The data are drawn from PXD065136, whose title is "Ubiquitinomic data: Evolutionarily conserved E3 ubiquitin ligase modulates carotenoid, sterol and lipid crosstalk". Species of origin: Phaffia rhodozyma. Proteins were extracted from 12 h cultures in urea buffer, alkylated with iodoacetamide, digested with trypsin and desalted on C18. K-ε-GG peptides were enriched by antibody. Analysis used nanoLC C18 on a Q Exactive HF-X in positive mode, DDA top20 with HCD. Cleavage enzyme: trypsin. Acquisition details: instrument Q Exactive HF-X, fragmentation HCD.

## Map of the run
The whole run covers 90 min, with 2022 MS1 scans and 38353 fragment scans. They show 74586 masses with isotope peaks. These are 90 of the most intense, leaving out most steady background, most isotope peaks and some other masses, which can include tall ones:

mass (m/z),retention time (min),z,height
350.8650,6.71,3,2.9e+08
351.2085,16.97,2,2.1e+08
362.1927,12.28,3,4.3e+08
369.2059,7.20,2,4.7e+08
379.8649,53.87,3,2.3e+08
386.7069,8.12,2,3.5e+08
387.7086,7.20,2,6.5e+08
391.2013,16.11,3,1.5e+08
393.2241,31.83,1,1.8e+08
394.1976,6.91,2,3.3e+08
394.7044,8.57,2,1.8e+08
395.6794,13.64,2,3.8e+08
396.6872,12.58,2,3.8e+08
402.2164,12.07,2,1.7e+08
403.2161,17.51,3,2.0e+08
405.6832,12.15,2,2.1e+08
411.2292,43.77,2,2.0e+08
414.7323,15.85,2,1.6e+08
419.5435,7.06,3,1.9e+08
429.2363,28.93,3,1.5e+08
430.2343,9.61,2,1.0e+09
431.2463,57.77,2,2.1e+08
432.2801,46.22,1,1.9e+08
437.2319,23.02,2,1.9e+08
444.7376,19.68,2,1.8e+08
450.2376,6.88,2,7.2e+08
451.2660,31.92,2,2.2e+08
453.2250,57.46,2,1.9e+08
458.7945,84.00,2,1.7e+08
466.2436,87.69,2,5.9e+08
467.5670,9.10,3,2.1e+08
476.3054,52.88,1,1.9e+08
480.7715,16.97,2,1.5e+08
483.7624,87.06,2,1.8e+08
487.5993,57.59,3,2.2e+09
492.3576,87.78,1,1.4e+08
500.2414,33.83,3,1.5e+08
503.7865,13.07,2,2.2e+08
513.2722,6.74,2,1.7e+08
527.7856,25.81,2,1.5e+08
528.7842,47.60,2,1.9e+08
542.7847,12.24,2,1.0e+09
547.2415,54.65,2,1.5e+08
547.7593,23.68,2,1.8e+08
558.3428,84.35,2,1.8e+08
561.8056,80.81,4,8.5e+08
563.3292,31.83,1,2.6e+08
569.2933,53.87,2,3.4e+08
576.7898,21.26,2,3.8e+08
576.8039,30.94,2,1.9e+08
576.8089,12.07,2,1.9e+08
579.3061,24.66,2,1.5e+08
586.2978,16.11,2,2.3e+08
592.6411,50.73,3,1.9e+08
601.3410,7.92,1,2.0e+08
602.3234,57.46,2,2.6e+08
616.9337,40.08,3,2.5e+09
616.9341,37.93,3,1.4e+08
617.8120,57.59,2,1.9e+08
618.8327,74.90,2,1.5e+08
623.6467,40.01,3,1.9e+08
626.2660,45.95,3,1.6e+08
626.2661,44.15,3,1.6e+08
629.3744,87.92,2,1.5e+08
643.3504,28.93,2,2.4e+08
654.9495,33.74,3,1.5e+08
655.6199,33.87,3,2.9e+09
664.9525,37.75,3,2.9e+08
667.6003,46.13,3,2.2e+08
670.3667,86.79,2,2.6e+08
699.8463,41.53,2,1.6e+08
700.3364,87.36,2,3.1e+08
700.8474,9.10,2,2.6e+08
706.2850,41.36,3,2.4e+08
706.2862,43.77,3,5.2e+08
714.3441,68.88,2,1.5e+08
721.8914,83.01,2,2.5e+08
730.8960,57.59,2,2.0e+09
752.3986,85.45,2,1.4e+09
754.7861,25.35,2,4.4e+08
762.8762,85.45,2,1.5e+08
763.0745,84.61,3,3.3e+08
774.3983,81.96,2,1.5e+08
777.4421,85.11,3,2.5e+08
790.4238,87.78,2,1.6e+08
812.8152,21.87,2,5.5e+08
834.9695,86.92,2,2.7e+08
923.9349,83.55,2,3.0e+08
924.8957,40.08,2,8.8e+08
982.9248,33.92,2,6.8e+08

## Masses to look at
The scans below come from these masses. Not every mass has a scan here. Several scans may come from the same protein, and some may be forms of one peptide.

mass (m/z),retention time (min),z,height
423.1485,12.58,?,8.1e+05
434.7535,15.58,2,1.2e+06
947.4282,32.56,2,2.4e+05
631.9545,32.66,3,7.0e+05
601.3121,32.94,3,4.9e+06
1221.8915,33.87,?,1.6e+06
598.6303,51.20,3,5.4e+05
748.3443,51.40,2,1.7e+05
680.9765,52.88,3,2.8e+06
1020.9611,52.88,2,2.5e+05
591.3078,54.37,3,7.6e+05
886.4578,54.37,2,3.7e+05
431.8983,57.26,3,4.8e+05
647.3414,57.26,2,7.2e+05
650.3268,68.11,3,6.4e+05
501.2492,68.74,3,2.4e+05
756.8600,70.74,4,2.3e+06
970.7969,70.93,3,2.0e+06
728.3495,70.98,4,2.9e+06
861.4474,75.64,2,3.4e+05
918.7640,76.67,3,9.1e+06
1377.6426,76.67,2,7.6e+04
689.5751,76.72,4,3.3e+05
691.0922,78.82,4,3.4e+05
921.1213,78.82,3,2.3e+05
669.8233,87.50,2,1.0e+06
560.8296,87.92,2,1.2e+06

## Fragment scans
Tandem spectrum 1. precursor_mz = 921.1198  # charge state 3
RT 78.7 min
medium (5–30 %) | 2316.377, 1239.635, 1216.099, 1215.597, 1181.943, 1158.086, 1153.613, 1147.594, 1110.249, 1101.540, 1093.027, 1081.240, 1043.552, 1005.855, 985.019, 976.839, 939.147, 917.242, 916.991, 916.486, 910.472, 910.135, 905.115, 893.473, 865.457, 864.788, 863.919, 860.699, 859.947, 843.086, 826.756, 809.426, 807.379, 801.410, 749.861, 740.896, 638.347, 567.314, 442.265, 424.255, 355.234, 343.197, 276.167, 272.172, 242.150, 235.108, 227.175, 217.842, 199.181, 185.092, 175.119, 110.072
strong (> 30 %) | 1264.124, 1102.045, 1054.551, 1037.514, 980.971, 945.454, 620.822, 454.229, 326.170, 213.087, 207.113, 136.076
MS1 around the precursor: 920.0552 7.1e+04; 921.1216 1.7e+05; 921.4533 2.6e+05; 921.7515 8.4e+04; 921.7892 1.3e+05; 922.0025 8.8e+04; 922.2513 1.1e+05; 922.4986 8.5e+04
Candidate peptides:
* AYPDLQIAYLDEEPPRK(gg)EGGETR [firm, 99%]
What each peak is: imm Y 136.076, y1 175.119, internal-PD-CO 185.092, a2 207.113, internal-PD 213.087, b2 235.108, internal-LQ 242.150, y2 276.167, internal-PDL 326.170, internal-LQI 355.234, internal-PDLQ 454.229, internal-PDLQI 567.314, y10^2 620.822, internal-PDLQIA 638.347, y12^2 749.861, b7 801.410, y13^2 807.379, y21^3 843.086, y14^2 863.919, y15^2 945.454, y16^2 980.971, y17^2 1037.514, y18-NH3^2 1093.027, y18^2 1101.540, y18^2 isotope 1102.045, y19^2 1158.086, y20^2 1215.597, y20^2 isotope 1216.099, y21^2 1264.124

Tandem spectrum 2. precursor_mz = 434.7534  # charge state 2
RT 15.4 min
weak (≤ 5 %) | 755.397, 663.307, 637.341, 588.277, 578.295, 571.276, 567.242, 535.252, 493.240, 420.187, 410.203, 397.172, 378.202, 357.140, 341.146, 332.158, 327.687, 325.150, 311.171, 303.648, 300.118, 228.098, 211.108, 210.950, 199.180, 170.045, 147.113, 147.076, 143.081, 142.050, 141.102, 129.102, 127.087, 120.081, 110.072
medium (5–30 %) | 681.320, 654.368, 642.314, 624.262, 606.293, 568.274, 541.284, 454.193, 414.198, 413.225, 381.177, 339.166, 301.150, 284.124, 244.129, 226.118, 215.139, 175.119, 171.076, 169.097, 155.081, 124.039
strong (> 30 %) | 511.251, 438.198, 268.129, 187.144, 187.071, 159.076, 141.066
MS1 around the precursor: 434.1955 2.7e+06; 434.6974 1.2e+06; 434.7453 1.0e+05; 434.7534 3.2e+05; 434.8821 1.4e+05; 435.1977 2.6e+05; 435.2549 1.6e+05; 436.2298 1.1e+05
Candidate peptides:
* TILQTHR [tentative, 40%]
What each peak is: imm H 110.072, y1 175.119, a2 187.144, b2 215.139, y5^2 327.687, y3 413.225, y4 541.284, y5-NH3 637.341, y5 654.368

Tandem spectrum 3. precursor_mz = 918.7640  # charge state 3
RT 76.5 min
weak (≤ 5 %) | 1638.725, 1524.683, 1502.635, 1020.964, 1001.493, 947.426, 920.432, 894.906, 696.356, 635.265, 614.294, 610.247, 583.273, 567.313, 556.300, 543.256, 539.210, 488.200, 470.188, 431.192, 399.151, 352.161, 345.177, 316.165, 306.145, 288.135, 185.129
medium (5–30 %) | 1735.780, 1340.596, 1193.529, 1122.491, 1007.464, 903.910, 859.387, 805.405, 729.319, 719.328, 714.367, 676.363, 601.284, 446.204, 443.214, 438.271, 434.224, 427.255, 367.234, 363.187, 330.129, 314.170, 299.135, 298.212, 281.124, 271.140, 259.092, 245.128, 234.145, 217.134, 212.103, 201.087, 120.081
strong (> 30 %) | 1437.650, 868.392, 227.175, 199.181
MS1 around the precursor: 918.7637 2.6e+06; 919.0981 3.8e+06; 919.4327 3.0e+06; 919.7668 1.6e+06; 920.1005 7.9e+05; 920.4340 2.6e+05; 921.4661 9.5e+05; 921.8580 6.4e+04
Candidate peptides:
* ILAEESAFSAPGGSPFADSDEK(gg)AESK [firm, 99%]
What each peak is: imm F 120.081, internal-LA 185.129, a2 199.181, internal-AE 201.087, internal-PGG 212.103, internal-PF-CO 217.134, b2 227.175, y2 234.145, internal-PF 245.128, internal-EE 259.092, internal-SAF-H2O 288.135, b3 298.212, internal-PGGS 299.135, internal-SAF 306.145, internal-LAE 314.170, internal-PFA 316.165, internal-AEE 330.129, y3-H2O 345.177, y3 363.187, b4 427.255, internal-PFAD 431.192, y4 434.224, internal-LAEE 443.214, internal-PGGSPF 543.256, b5 556.300, y5 676.363, b7-H2O 696.356, b7 714.367, y12^2 719.328, y6 805.405, y16-H2O^2 859.387, y16^2 868.392, y17-H2O^2 894.906, y17^2 903.910, y7 920.432, y18^2 947.426, b10-H2O 1001.493, y8 1007.464, y19^2 1020.964, y9 1122.491, y10 1193.529, y11 1340.596, y12 1437.650, y13 1524.683, y15 1638.725, y16 1735.780

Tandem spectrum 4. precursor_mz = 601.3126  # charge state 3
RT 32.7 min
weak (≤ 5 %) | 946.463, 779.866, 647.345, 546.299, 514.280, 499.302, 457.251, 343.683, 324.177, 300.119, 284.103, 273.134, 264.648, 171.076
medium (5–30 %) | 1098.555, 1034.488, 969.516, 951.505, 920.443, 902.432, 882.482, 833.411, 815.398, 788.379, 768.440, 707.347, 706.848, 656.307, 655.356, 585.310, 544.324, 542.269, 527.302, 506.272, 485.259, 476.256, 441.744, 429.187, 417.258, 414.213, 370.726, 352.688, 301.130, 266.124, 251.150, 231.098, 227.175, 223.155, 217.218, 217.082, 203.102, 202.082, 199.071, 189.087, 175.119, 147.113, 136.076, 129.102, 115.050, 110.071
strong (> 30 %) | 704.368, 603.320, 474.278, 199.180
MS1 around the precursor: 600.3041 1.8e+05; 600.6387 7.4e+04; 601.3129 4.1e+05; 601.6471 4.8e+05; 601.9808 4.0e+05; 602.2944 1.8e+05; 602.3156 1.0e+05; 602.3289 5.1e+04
Candidate peptides:
* LLYHQINSETEGK(gg)R [firm, 99%]
What each peak is: imm H 110.071, imm Y 136.076, y1 175.119, internal-SE-CO 189.087, internal-SE-H2O 199.071, a2 199.180, internal-NS 202.082, internal-ET-CO 203.102, internal-SE 217.082, b2 227.175, internal-ET 231.098, internal-HQ 266.124, internal-YH-CO 273.134, internal-YH 301.130, y5-H2O^2 343.683, y5^2 352.688, internal-LYH 414.213, y2 417.258, internal-YHQ 429.187, b7^2 441.744, y3-NH3 457.251, y3 474.278, b8-H2O^2 476.256, b8^2 485.259, a4 499.302, b4 527.302, internal-LYHQ 542.269, y4-H2O 585.310, y4 603.320, b5 655.356, y5 704.368, y11^2 706.848, y11^2 isotope 707.347, b6 768.440, y12-NH3^2 779.866, y12^2 788.379, y6-H2O 815.398, y6 833.411, b7 882.482, y7-H2O 902.432, y7 920.443, b8-H2O 951.505, b8 969.516, y8 1034.488, b9 1098.555

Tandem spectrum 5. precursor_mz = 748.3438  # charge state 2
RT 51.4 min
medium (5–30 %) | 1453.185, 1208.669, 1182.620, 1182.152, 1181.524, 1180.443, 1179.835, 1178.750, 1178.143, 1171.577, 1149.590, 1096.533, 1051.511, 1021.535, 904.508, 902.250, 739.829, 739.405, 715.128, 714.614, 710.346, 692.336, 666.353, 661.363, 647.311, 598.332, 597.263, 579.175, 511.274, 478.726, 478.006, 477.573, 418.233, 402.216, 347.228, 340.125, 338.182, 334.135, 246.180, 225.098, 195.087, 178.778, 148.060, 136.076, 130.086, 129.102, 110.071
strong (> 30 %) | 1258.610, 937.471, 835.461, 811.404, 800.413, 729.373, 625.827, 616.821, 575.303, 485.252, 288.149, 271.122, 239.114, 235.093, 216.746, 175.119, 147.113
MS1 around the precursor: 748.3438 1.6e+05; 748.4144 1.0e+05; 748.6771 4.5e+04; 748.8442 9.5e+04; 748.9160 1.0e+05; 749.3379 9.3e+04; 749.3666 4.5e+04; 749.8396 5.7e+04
Candidate peptides:
* SDNQNHAMIFYR [firm, 99%]
What each peak is: imm H 110.071, imm Y 136.076, y1 175.119, y2 338.182, b6-NH3^2 340.125, y3 485.252, y4 598.332, y10^2 647.311, y5 729.373, p-NH3^2 739.829, y6 800.413, y7 937.471, y8 1051.511

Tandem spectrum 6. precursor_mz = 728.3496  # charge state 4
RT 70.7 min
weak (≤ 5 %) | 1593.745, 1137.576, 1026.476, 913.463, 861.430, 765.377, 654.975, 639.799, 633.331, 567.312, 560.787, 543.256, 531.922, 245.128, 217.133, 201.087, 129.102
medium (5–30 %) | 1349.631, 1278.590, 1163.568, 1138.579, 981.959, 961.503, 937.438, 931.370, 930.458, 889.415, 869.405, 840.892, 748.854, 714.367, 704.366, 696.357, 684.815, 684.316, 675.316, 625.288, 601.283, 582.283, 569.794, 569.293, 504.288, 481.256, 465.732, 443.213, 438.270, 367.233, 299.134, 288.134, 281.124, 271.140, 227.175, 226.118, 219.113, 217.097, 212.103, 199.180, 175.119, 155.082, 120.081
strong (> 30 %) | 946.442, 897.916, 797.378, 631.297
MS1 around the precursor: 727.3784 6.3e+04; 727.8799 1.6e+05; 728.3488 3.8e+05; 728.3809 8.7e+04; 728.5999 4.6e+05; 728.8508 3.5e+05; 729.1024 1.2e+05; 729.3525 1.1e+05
Against scan 3, this peptide measures about 156.10 Da heavier. The peaks in common include scan 3's b2 and b7. Shifted by that mass: scan 3's y6 to 961.503 (y7 here), y8 to 1163.568 (y9 here), y9 to 1278.590 (y10 here), y10 to 1349.631 (y11 here), y12 to 1593.745 (y13 here).
Candidate peptides:
* ILAEESAFSAPGGSPFADSDEKAESK(gg)R [firm, 99%]
What each peak is: imm F 120.081, internal-PG 155.082, y1 175.119, a2 199.180, internal-AE 201.087, internal-PGG 212.103, internal-PF-CO 217.133, internal-AF 219.113, internal-APG 226.118, b2 227.175, internal-PF 245.128, internal-PGGS 299.134, internal-LAEE 443.213, y7^2 481.256, y3 504.288, y13^3 531.922, internal-PGGSPF 543.256, y9^2 582.283, y17^3 631.297, y4 633.331, y10^2 639.799, y18^3 654.975, y11^2 675.316, b7-H2O 696.357, y5 704.366, b7 714.367, y12^2 748.854, y13^2 797.378, y14^2 840.892, b8 861.430, y15^2 869.405, y16^2 897.916, b9-H2O 930.458, y17-H2O^2 937.438, y17^2 946.442, y7 961.503, y18^2 981.959, y9 1163.568, y10 1278.590, y11 1349.631, y13 1593.745

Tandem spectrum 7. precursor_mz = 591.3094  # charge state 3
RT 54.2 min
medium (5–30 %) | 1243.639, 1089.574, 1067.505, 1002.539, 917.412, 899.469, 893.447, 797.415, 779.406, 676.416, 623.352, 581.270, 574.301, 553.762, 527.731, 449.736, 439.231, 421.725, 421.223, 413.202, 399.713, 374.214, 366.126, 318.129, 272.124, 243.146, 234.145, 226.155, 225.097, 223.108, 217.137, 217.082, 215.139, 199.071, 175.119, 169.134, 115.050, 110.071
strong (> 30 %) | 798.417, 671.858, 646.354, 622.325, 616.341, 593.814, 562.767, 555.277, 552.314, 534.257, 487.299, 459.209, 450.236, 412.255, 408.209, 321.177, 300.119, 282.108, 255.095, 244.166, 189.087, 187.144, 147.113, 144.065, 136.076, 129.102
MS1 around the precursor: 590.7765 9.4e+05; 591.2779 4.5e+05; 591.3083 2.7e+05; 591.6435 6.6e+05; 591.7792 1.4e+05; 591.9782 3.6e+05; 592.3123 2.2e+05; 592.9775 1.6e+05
Candidate peptides:
* SHTLLAQQNYELAQR [firm, 99%]
What each peak is: imm H 110.071, imm Y 136.076, y1 175.119, b2 225.097, y3 374.214, b4-H2O 421.223, b4 439.231, y4 487.299, b5 552.314, y5 616.341, b6 623.352, y6 779.406, y7 893.447

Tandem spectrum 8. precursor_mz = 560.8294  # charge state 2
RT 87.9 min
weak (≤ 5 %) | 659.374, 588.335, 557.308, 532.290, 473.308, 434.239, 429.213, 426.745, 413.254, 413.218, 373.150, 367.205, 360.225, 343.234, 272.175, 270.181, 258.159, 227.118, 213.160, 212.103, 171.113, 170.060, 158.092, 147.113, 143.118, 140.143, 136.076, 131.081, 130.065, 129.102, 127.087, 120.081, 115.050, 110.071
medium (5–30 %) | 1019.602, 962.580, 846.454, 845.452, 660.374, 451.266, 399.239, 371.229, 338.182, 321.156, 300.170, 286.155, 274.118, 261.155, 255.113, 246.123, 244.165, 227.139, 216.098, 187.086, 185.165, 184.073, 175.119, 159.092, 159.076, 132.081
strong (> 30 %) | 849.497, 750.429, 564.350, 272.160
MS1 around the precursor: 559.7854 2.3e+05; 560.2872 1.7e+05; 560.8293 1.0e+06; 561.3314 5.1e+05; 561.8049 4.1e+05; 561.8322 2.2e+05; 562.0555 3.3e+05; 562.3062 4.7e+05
Candidate peptides:
* TGIVWLIYR [firm, 99%]
What each peak is: a2 131.081, imm Y 136.076, internal-GI-CO 143.118, y1-NH3 158.092, b2 159.076, imm W 159.092, internal-GI 171.113, y1 175.119, internal-IV-CO 185.165, internal-IV 213.160, a3 244.165, internal-VW-CO 258.159, internal-GIV 270.181, b3 272.160, internal-WL-CO 272.175, internal-VW 286.155, internal-WL 300.170, y2-NH3 321.156, y2 338.182, a4 343.234, y5-NH3^2 367.205, b4 371.229, internal-IVW 399.239, internal-WLI 413.254, y3-NH3 434.239, y3 451.266, b5 557.308, y4 564.350, y5 750.429, y6 849.497, y7 962.580, y8 1019.602
Probably co-isolated: SWWADLVGGK/2 at m/z 559.79, with y1 147.113, y3 261.155, b2 274.118, y4 360.225, y5 473.308, y6 588.335, y7 659.374, y8 845.452

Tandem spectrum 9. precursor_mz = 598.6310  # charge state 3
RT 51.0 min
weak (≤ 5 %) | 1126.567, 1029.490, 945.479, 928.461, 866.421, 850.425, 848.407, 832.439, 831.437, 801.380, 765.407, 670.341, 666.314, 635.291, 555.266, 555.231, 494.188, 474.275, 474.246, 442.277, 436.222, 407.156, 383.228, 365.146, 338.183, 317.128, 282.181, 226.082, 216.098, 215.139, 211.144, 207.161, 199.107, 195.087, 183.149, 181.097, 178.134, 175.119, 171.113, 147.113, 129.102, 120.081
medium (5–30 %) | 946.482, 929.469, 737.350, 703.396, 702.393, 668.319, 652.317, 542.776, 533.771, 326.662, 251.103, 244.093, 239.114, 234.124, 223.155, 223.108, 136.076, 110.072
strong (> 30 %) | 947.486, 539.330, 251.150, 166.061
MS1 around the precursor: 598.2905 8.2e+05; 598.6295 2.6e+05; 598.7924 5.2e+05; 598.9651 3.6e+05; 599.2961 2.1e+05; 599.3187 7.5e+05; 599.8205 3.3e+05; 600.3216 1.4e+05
Candidate peptides:
* THVGC(cam)IPTYLPGHGER [firm, 99%]
What each peak is: imm H 110.072, imm Y 136.076, y1 175.119, y3^2 181.097, b2 239.114, internal-VGC(cam) 317.128, y6^2 326.662, b3 338.183, b5 555.231, y5 555.266, y6-NH3 635.291, y6 652.317, b6 668.319, y7 765.407, b15-H2O^2 801.380, b8-H2O 848.407, b8 866.421, y8 928.461, b9 1029.490, y10 1126.567

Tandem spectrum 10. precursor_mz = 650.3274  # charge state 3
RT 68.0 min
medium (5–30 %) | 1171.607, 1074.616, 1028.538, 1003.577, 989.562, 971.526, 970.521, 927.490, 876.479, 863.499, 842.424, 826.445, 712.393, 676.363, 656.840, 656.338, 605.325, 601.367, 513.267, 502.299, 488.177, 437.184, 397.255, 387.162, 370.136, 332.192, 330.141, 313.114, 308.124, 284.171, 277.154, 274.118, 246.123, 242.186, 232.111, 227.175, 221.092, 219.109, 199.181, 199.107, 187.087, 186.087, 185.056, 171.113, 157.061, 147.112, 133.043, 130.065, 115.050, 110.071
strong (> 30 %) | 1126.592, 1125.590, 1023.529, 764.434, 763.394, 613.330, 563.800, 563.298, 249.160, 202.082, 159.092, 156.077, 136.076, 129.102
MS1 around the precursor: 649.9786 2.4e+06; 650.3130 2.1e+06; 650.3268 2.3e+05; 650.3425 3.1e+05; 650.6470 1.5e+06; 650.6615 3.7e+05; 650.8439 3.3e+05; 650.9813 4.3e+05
Candidate peptides:
* MSLNDDNAVLLSAK(gg)ESK [fair, 80%]
* MSLNDDNAVLLSAKESK(gg) [speculative, 10%]
What each peak is for the first candidate: y1-H2O 129.102, y1 147.112, y4 605.325, y5 676.363, y6 763.394, y7 876.479, y8 989.562
Probably co-isolated: LYC(cam)VYVAVGQK/2 at m/z 650.34, with b2 277.154, y3 332.192, b3 437.184, y5 502.299, y6 601.367, y7 764.434, y8 863.499, y9 1023.529

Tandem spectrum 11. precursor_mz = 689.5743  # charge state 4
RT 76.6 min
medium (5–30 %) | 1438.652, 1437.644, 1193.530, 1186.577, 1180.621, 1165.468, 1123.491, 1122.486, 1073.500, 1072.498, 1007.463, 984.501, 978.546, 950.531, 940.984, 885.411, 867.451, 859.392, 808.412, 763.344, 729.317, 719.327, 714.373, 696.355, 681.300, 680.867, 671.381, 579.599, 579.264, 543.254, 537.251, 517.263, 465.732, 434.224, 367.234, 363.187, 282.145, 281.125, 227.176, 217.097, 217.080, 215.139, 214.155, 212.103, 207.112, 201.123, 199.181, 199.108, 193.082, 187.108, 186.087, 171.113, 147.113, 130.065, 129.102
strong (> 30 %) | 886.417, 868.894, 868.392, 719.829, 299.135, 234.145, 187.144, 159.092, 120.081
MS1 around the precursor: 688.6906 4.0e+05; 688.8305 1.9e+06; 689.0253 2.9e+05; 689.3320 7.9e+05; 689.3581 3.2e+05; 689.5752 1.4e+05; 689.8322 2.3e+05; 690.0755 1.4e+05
Candidate peptides:
* ILAEESAFSAPGGSPFADSDEK(gg)AESK as its M+1 isotope [good, 90%]
What each peak is: imm F 120.081, y1-H2O 129.102, y1 147.113, a2 199.181, internal-PGG 212.103, b2 227.176, y2 234.145, internal-PGGS 299.135, y3 363.187, y4 434.224, internal-PGGSPF 543.254, y16^3 579.264, y16^3 isotope 579.599, b7-H2O 696.355, b7 714.373, y12^2 719.327, y12^2 isotope 719.829, y16-H2O^2 859.392, y16^2 868.392, y16^2 isotope 868.894, y8 1007.463, y9 1122.486, y9 isotope 1123.491, y10 1193.530, y12 1437.644, y12 isotope 1438.652

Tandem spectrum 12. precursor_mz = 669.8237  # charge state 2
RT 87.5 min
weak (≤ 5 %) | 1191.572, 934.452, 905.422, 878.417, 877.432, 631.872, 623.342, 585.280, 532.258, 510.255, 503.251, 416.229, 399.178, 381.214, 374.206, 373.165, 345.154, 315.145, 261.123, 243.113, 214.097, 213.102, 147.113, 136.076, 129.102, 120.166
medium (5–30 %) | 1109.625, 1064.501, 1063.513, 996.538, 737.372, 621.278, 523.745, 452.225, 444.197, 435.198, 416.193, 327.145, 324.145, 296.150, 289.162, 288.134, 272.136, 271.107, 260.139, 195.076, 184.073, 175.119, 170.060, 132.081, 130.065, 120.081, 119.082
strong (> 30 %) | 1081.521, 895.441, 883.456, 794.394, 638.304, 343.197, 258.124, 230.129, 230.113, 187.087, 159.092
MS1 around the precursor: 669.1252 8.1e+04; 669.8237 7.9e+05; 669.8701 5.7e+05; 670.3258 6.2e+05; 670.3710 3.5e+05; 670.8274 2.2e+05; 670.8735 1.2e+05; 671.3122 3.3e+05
Candidate peptides:
* AWWTGVWYNR [firm, 99%]
What each peak is: imm Y 136.076, imm W 159.092, y1 175.119, a2 230.129, b2 258.124, internal-WT-CO 260.139, y2-NH3 272.136, internal-WT 288.134, y2 289.162, internal-WTG-H2O 327.145, internal-WTG 345.154, internal-WW 373.165, y3-NH3 435.198, y3 452.225, y8-H2O^2 532.258, y4-NH3 621.278, y4 638.304, y5 737.372, y6 794.394, y7-H2O 877.432, y7-NH3 878.417, y7 895.441, y8-H2O 1063.513, y8-NH3 1064.501, y8 1081.521
Probably co-isolated: TQLIPYLESFK/2 at m/z 669.87, with y1 147.113, b2 230.113, b3 343.197, y3 381.214, y4 510.255, y5 623.342, y7 883.456, y8 996.538, y9 1109.625

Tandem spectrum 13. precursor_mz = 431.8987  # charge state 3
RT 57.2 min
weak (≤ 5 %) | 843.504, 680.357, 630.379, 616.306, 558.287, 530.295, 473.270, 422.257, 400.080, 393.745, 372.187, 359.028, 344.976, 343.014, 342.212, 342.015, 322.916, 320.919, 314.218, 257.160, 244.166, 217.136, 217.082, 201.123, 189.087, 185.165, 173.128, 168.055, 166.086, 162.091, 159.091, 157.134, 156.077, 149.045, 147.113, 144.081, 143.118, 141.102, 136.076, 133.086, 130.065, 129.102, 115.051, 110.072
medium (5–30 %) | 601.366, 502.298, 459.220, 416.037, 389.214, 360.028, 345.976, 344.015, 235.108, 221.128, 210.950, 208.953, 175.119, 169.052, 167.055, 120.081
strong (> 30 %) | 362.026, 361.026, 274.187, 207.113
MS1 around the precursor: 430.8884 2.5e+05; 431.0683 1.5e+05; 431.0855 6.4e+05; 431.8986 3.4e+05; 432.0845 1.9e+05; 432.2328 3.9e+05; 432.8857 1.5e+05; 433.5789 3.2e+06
Candidate peptides:
* SFSEK(gg)VLDVR [firm, 99%]
What each peak is: imm F 120.081, y1 175.119, a2 207.113, b2 235.108, y2-NH3 257.160, y2 274.187, y3-NH3 372.187, y3 389.214, y6^2 422.257, internal-SEK(gg) 459.220, y4 502.298, y8^2 530.295, internal-SEK(gg)V 558.287, y5 601.366, y6 843.504

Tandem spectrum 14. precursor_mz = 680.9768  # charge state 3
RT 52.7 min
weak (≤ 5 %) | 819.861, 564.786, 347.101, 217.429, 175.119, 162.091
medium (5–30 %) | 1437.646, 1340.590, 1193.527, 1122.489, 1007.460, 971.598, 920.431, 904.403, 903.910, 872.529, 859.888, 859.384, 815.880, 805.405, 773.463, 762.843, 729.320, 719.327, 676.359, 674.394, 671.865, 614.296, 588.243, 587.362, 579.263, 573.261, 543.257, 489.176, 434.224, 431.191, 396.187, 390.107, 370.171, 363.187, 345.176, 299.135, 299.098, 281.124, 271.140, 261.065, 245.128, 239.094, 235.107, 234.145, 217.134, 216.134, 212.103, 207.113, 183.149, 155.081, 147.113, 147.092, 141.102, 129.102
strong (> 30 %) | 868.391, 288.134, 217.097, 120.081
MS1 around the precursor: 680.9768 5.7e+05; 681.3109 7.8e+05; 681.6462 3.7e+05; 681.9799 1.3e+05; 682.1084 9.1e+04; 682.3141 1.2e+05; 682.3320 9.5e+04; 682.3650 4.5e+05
Relative to scan 3, this peptide measures about 713.36 Da lighter. Recurring here: that scan's y8, y9, y10, y11, y12, y12^2, y16^2 and y17^2.
Candidate peptides:
* FSAPGGSPFADSDEK(gg)AESK [firm, 99%]
What each peak is: imm F 120.081, y1-H2O 129.102, y1 147.113, internal-PG 155.081, a2 207.113, internal-PGG 212.103, y2-H2O 216.134, b2-H2O 217.097, internal-PF-CO 217.134, y2 234.145, b2 235.107, internal-PF 245.128, b3-H2O 288.134, internal-PGGS 299.135, y3-H2O 345.176, y3 363.187, internal-PGGSP 396.187, internal-PFAD 431.191, y4 434.224, internal-PGGSPF 543.257, y16^3 579.263, y5 676.359, y12^2 719.327, y13^2 762.843, y6 805.405, y15^2 819.861, y16-H2O^2 859.384, y16-H2O^2 isotope 859.888, y16^2 868.391, y17^2 903.910, y7 920.431, y8 1007.460, y9 1122.489, y10 1193.527, y11 1340.590, y12 1437.646

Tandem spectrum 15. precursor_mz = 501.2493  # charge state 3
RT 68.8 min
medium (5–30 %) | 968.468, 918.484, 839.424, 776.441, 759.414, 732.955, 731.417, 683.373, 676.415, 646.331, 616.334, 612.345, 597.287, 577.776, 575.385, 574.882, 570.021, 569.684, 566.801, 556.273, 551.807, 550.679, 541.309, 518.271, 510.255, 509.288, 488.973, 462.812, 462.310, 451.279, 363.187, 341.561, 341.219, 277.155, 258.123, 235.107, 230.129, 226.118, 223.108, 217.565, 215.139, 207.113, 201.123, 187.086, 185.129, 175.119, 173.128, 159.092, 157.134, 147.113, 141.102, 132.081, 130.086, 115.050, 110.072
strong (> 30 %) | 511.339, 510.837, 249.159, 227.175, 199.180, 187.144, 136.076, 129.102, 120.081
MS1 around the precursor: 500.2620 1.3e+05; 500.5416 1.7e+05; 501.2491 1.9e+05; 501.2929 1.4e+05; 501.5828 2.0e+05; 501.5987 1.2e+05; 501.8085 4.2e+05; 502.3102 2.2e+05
Candidate peptides:
* LYAWEK(gg)SFSEK [firm, 99%]
What each peak is: imm F 120.081, y1-H2O 129.102, y1-NH3 130.086, imm Y 136.076, y1 147.113, imm W 159.092, a2 249.159, b2 277.155, y3 363.187, y4 510.255, y8^2 577.776, y5 597.287, y6 839.424, y7 968.468

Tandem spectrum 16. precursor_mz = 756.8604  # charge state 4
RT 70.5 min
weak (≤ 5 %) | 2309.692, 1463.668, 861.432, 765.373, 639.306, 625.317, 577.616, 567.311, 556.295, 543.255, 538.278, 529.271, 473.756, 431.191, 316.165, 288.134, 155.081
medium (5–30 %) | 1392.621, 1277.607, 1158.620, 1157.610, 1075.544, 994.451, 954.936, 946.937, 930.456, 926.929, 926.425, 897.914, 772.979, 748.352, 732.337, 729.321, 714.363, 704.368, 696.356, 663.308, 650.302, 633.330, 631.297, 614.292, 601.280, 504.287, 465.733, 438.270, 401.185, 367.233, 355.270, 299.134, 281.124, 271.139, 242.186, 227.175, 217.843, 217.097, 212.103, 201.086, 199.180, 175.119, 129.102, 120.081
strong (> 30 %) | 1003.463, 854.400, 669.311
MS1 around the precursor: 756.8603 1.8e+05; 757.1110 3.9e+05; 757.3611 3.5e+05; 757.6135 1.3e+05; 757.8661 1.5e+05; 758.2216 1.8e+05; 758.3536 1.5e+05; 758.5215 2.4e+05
Against scan 6, this peptide measures about 114.04 Da heavier. The peaks in common include scan 6's b2, b7, b8, y1, y3, y4 and y5. Shifted by that mass, divided by the ion's charge: scan 6's y7 to 1075.544, y7^2 to 538.278, y9 to 1277.607, y9^2 to 639.306, y10 to 1392.621.
Candidate peptides:
* ILAEESAFSAPGGSPFADSDEK(gg)AESK(gg)R [tentative, 55%]
What each peak is: imm F 120.081, internal-PG 155.081, y1 175.119, a2 199.180, internal-AE 201.086, internal-PGG 212.103, b2 227.175, internal-PGGS 299.134, internal-PFA 316.165, internal-PFAD 431.191, y6^2 473.756, y3 504.287, y7-H2O^2 529.271, y7^2 538.278, internal-PGGSPF 543.255, b5 556.295, b6-H2O 625.317, y4 633.330, y9^2 639.306, y17^3 669.311, b7-H2O 696.356, y5 704.368, b7 714.363, y11^2 732.337, y13^2 854.400, b8 861.432, y14^2 897.914, y15^2 926.425, y15^2 isotope 926.929, b9-H2O 930.456, y16^2 954.936, y17-H2O^2 994.451, y17^2 1003.463, y7 1075.544, y9 1277.607, y10 1392.621, y11 1463.668

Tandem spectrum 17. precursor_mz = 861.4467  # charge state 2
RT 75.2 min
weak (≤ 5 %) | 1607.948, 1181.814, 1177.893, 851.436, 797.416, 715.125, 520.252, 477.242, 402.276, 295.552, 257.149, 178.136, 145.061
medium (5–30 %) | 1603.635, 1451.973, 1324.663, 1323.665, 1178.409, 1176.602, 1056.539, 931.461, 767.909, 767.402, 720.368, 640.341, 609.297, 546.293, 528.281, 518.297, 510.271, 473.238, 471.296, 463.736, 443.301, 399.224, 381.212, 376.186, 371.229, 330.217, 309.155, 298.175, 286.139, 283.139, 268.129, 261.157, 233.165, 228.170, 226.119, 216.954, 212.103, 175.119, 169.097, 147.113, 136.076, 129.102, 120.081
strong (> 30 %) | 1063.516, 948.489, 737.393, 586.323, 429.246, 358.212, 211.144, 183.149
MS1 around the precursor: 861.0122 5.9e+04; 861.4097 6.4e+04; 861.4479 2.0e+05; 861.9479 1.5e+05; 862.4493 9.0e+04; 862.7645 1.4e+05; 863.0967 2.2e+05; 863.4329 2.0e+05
Candidate peptides:
* TSPLFIDPNPPNPANK [firm, 99%]
What each peak is: imm F 120.081, y1-H2O 129.102, y1 147.113, internal-PA 169.097, internal-PL-CO 183.149, internal-PL 211.144, internal-PN 212.103, y2 261.157, b3-H2O 268.129, internal-NPA 283.139, b3 286.139, internal-SPL 298.175, internal-PNP 309.155, internal-PLF 358.212, a4 371.229, internal-FID 376.186, b4-H2O 381.212, b4 399.224, y4 429.246, internal-PLFI 471.296, internal-FIDP 473.238, internal-PPNPA 477.242, a5 518.297, internal-PNPPN 520.252, b5-H2O 528.281, b5 546.293, internal-PLFID 586.323, y6 640.341, y7-NH3 720.368, y7 737.393, y14^2 767.402, y14^2 isotope 767.909, y8 851.436, y9-NH3 931.461, y9 948.489, y10 1063.516, y11 1176.602, y12 1323.665, y12 isotope 1324.663

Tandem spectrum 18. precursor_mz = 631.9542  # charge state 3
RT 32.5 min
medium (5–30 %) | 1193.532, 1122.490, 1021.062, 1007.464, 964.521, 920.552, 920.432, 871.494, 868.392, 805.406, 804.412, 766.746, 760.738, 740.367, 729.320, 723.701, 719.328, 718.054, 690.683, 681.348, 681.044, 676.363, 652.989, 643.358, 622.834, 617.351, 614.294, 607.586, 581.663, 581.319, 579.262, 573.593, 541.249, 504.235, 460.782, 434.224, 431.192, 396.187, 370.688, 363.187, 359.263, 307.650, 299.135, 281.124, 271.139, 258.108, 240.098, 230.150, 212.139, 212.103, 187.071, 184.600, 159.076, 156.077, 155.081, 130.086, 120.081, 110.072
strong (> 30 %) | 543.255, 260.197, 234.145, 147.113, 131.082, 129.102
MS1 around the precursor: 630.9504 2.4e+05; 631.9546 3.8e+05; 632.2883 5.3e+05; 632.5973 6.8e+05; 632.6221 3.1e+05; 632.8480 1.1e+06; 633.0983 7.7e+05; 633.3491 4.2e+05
Compared with scan 14, the neutral mass is about 147.07 Da lighter. Recurring here: that scan's y6, y7, y8, y9, y10, y12^2, y16^2 and y16^3.
Candidate peptides:
* SAPGGSPFADSDEK(gg)AESK [firm, 99%]
What each peak is: imm F 120.081, y1-H2O 129.102, y1-NH3 130.086, a2 131.082, y1 147.113, b2 159.076, internal-PGG 212.103, y2 234.145, internal-PGGS 299.135, y3 363.187, internal-PGGSP 396.187, internal-PFAD 431.192, y4 434.224, y8^2 504.235, internal-PGGSPF 543.255, y16^3 579.262, y5 676.363, y12^2 719.328, y6 805.406, y16^2 868.392, y7 920.432, y8 1007.464, y9 1122.490, y10 1193.532

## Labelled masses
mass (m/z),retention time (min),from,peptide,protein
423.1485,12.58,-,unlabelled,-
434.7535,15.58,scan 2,TILQTHR (only a guess),"protoporphyrinogen oxidase (A0A0F7SST8), if the peptide is right"
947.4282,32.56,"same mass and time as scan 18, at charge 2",SAPGGSPFADSDEK(gg)AESK,"1,3-beta-glucan synthase (A0A0F7SXV9)"
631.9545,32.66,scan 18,SAPGGSPFADSDEK(gg)AESK,"1,3-beta-glucan synthase (A0A0F7SXV9)"
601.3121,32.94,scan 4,LLYHQINSETEGK(gg)R,"1,3-beta-glucan synthase (A0A0F7SXV9)"
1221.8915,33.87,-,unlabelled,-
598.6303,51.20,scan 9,THVGC(cam)IPTYLPGHGER,protoporphyrinogen oxidase (A0A0F7SST8)
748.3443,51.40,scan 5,SDNQNHAMIFYR,"1,3-beta-glucan synthase (A0A0F7SXV9)"
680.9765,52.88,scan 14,FSAPGGSPFADSDEK(gg)AESK,"1,3-beta-glucan synthase (A0A0F7SXV9)"
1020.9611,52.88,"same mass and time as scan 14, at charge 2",FSAPGGSPFADSDEK(gg)AESK,"1,3-beta-glucan synthase (A0A0F7SXV9)"
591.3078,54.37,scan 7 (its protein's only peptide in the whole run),SHTLLAQQNYELAQR,Tetratricopeptide TPR1 (A0A0F7SG59) (rests on one peptide)
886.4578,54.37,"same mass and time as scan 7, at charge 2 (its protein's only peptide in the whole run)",SHTLLAQQNYELAQR,Tetratricopeptide TPR1 (A0A0F7SG59) (rests on one peptide)
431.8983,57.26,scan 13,SFSEK(gg)VLDVR,Metal resistance protein ycf1 (A0A0F7SQ09)
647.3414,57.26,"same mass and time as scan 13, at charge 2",SFSEK(gg)VLDVR,Metal resistance protein ycf1 (A0A0F7SQ09)
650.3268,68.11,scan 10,MSLNDDNAVLLSAK(gg)ESK (site uncertain),Metal resistance protein ycf1 (A0A0F7SQ09)
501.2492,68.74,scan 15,LYAWEK(gg)SFSEK,Metal resistance protein ycf1 (A0A0F7SQ09)
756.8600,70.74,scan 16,ILAEESAFSAPGGSPFADSDEK(gg)AESK(gg)R (uncertain),"1,3-beta-glucan synthase (A0A0F7SXV9), if the peptide is right"
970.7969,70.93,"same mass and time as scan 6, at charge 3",ILAEESAFSAPGGSPFADSDEKAESK(gg)R,"1,3-beta-glucan synthase (A0A0F7SXV9)"
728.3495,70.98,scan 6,ILAEESAFSAPGGSPFADSDEKAESK(gg)R,"1,3-beta-glucan synthase (A0A0F7SXV9)"
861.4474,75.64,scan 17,TSPLFIDPNPPNPANK,tRNA pseudouridine(55) synthase (A0A0F7SJ69)
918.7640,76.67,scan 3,ILAEESAFSAPGGSPFADSDEK(gg)AESK,"1,3-beta-glucan synthase (A0A0F7SXV9)"
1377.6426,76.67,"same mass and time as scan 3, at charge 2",ILAEESAFSAPGGSPFADSDEK(gg)AESK,"1,3-beta-glucan synthase (A0A0F7SXV9)"
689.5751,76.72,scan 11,ILAEESAFSAPGGSPFADSDEK(gg)AESK as its M+1 isotope,"1,3-beta-glucan synthase (A0A0F7SXV9)"
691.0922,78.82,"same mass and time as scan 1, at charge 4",AYPDLQIAYLDEEPPRK(gg)EGGETR,"1,3-beta-glucan synthase (A0A0F7SXV9)"
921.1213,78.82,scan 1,AYPDLQIAYLDEEPPRK(gg)EGGETR,"1,3-beta-glucan synthase (A0A0F7SXV9)"
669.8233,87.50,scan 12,AWWTGVWYNR,"1,3-beta-glucan synthase (A0A0F7SXV9)"
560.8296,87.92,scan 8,TGIVWLIYR,Metal resistance protein ycf1 (A0A0F7SQ09)

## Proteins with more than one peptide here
- Scans 1, 3, 4, 5, 6, 11, 12, 14 and 18: 8 peptides of 1,3-beta-glucan synthase (A0A0F7SXV9, Phaffia rhodozyma). These scans cover residues 692-705, 810-836, 943-965, 1002-1013 and 1619-1628 of its 1747 residues. Scan 16 may belong here too.
- Scans 8, 10, 13 and 15: 4 peptides of Metal resistance protein ycf1 (A0A0F7SQ09, Phaffia rhodozyma). These scans cover residues 428-436, 548-563 and 943-959 of its 1566 residues.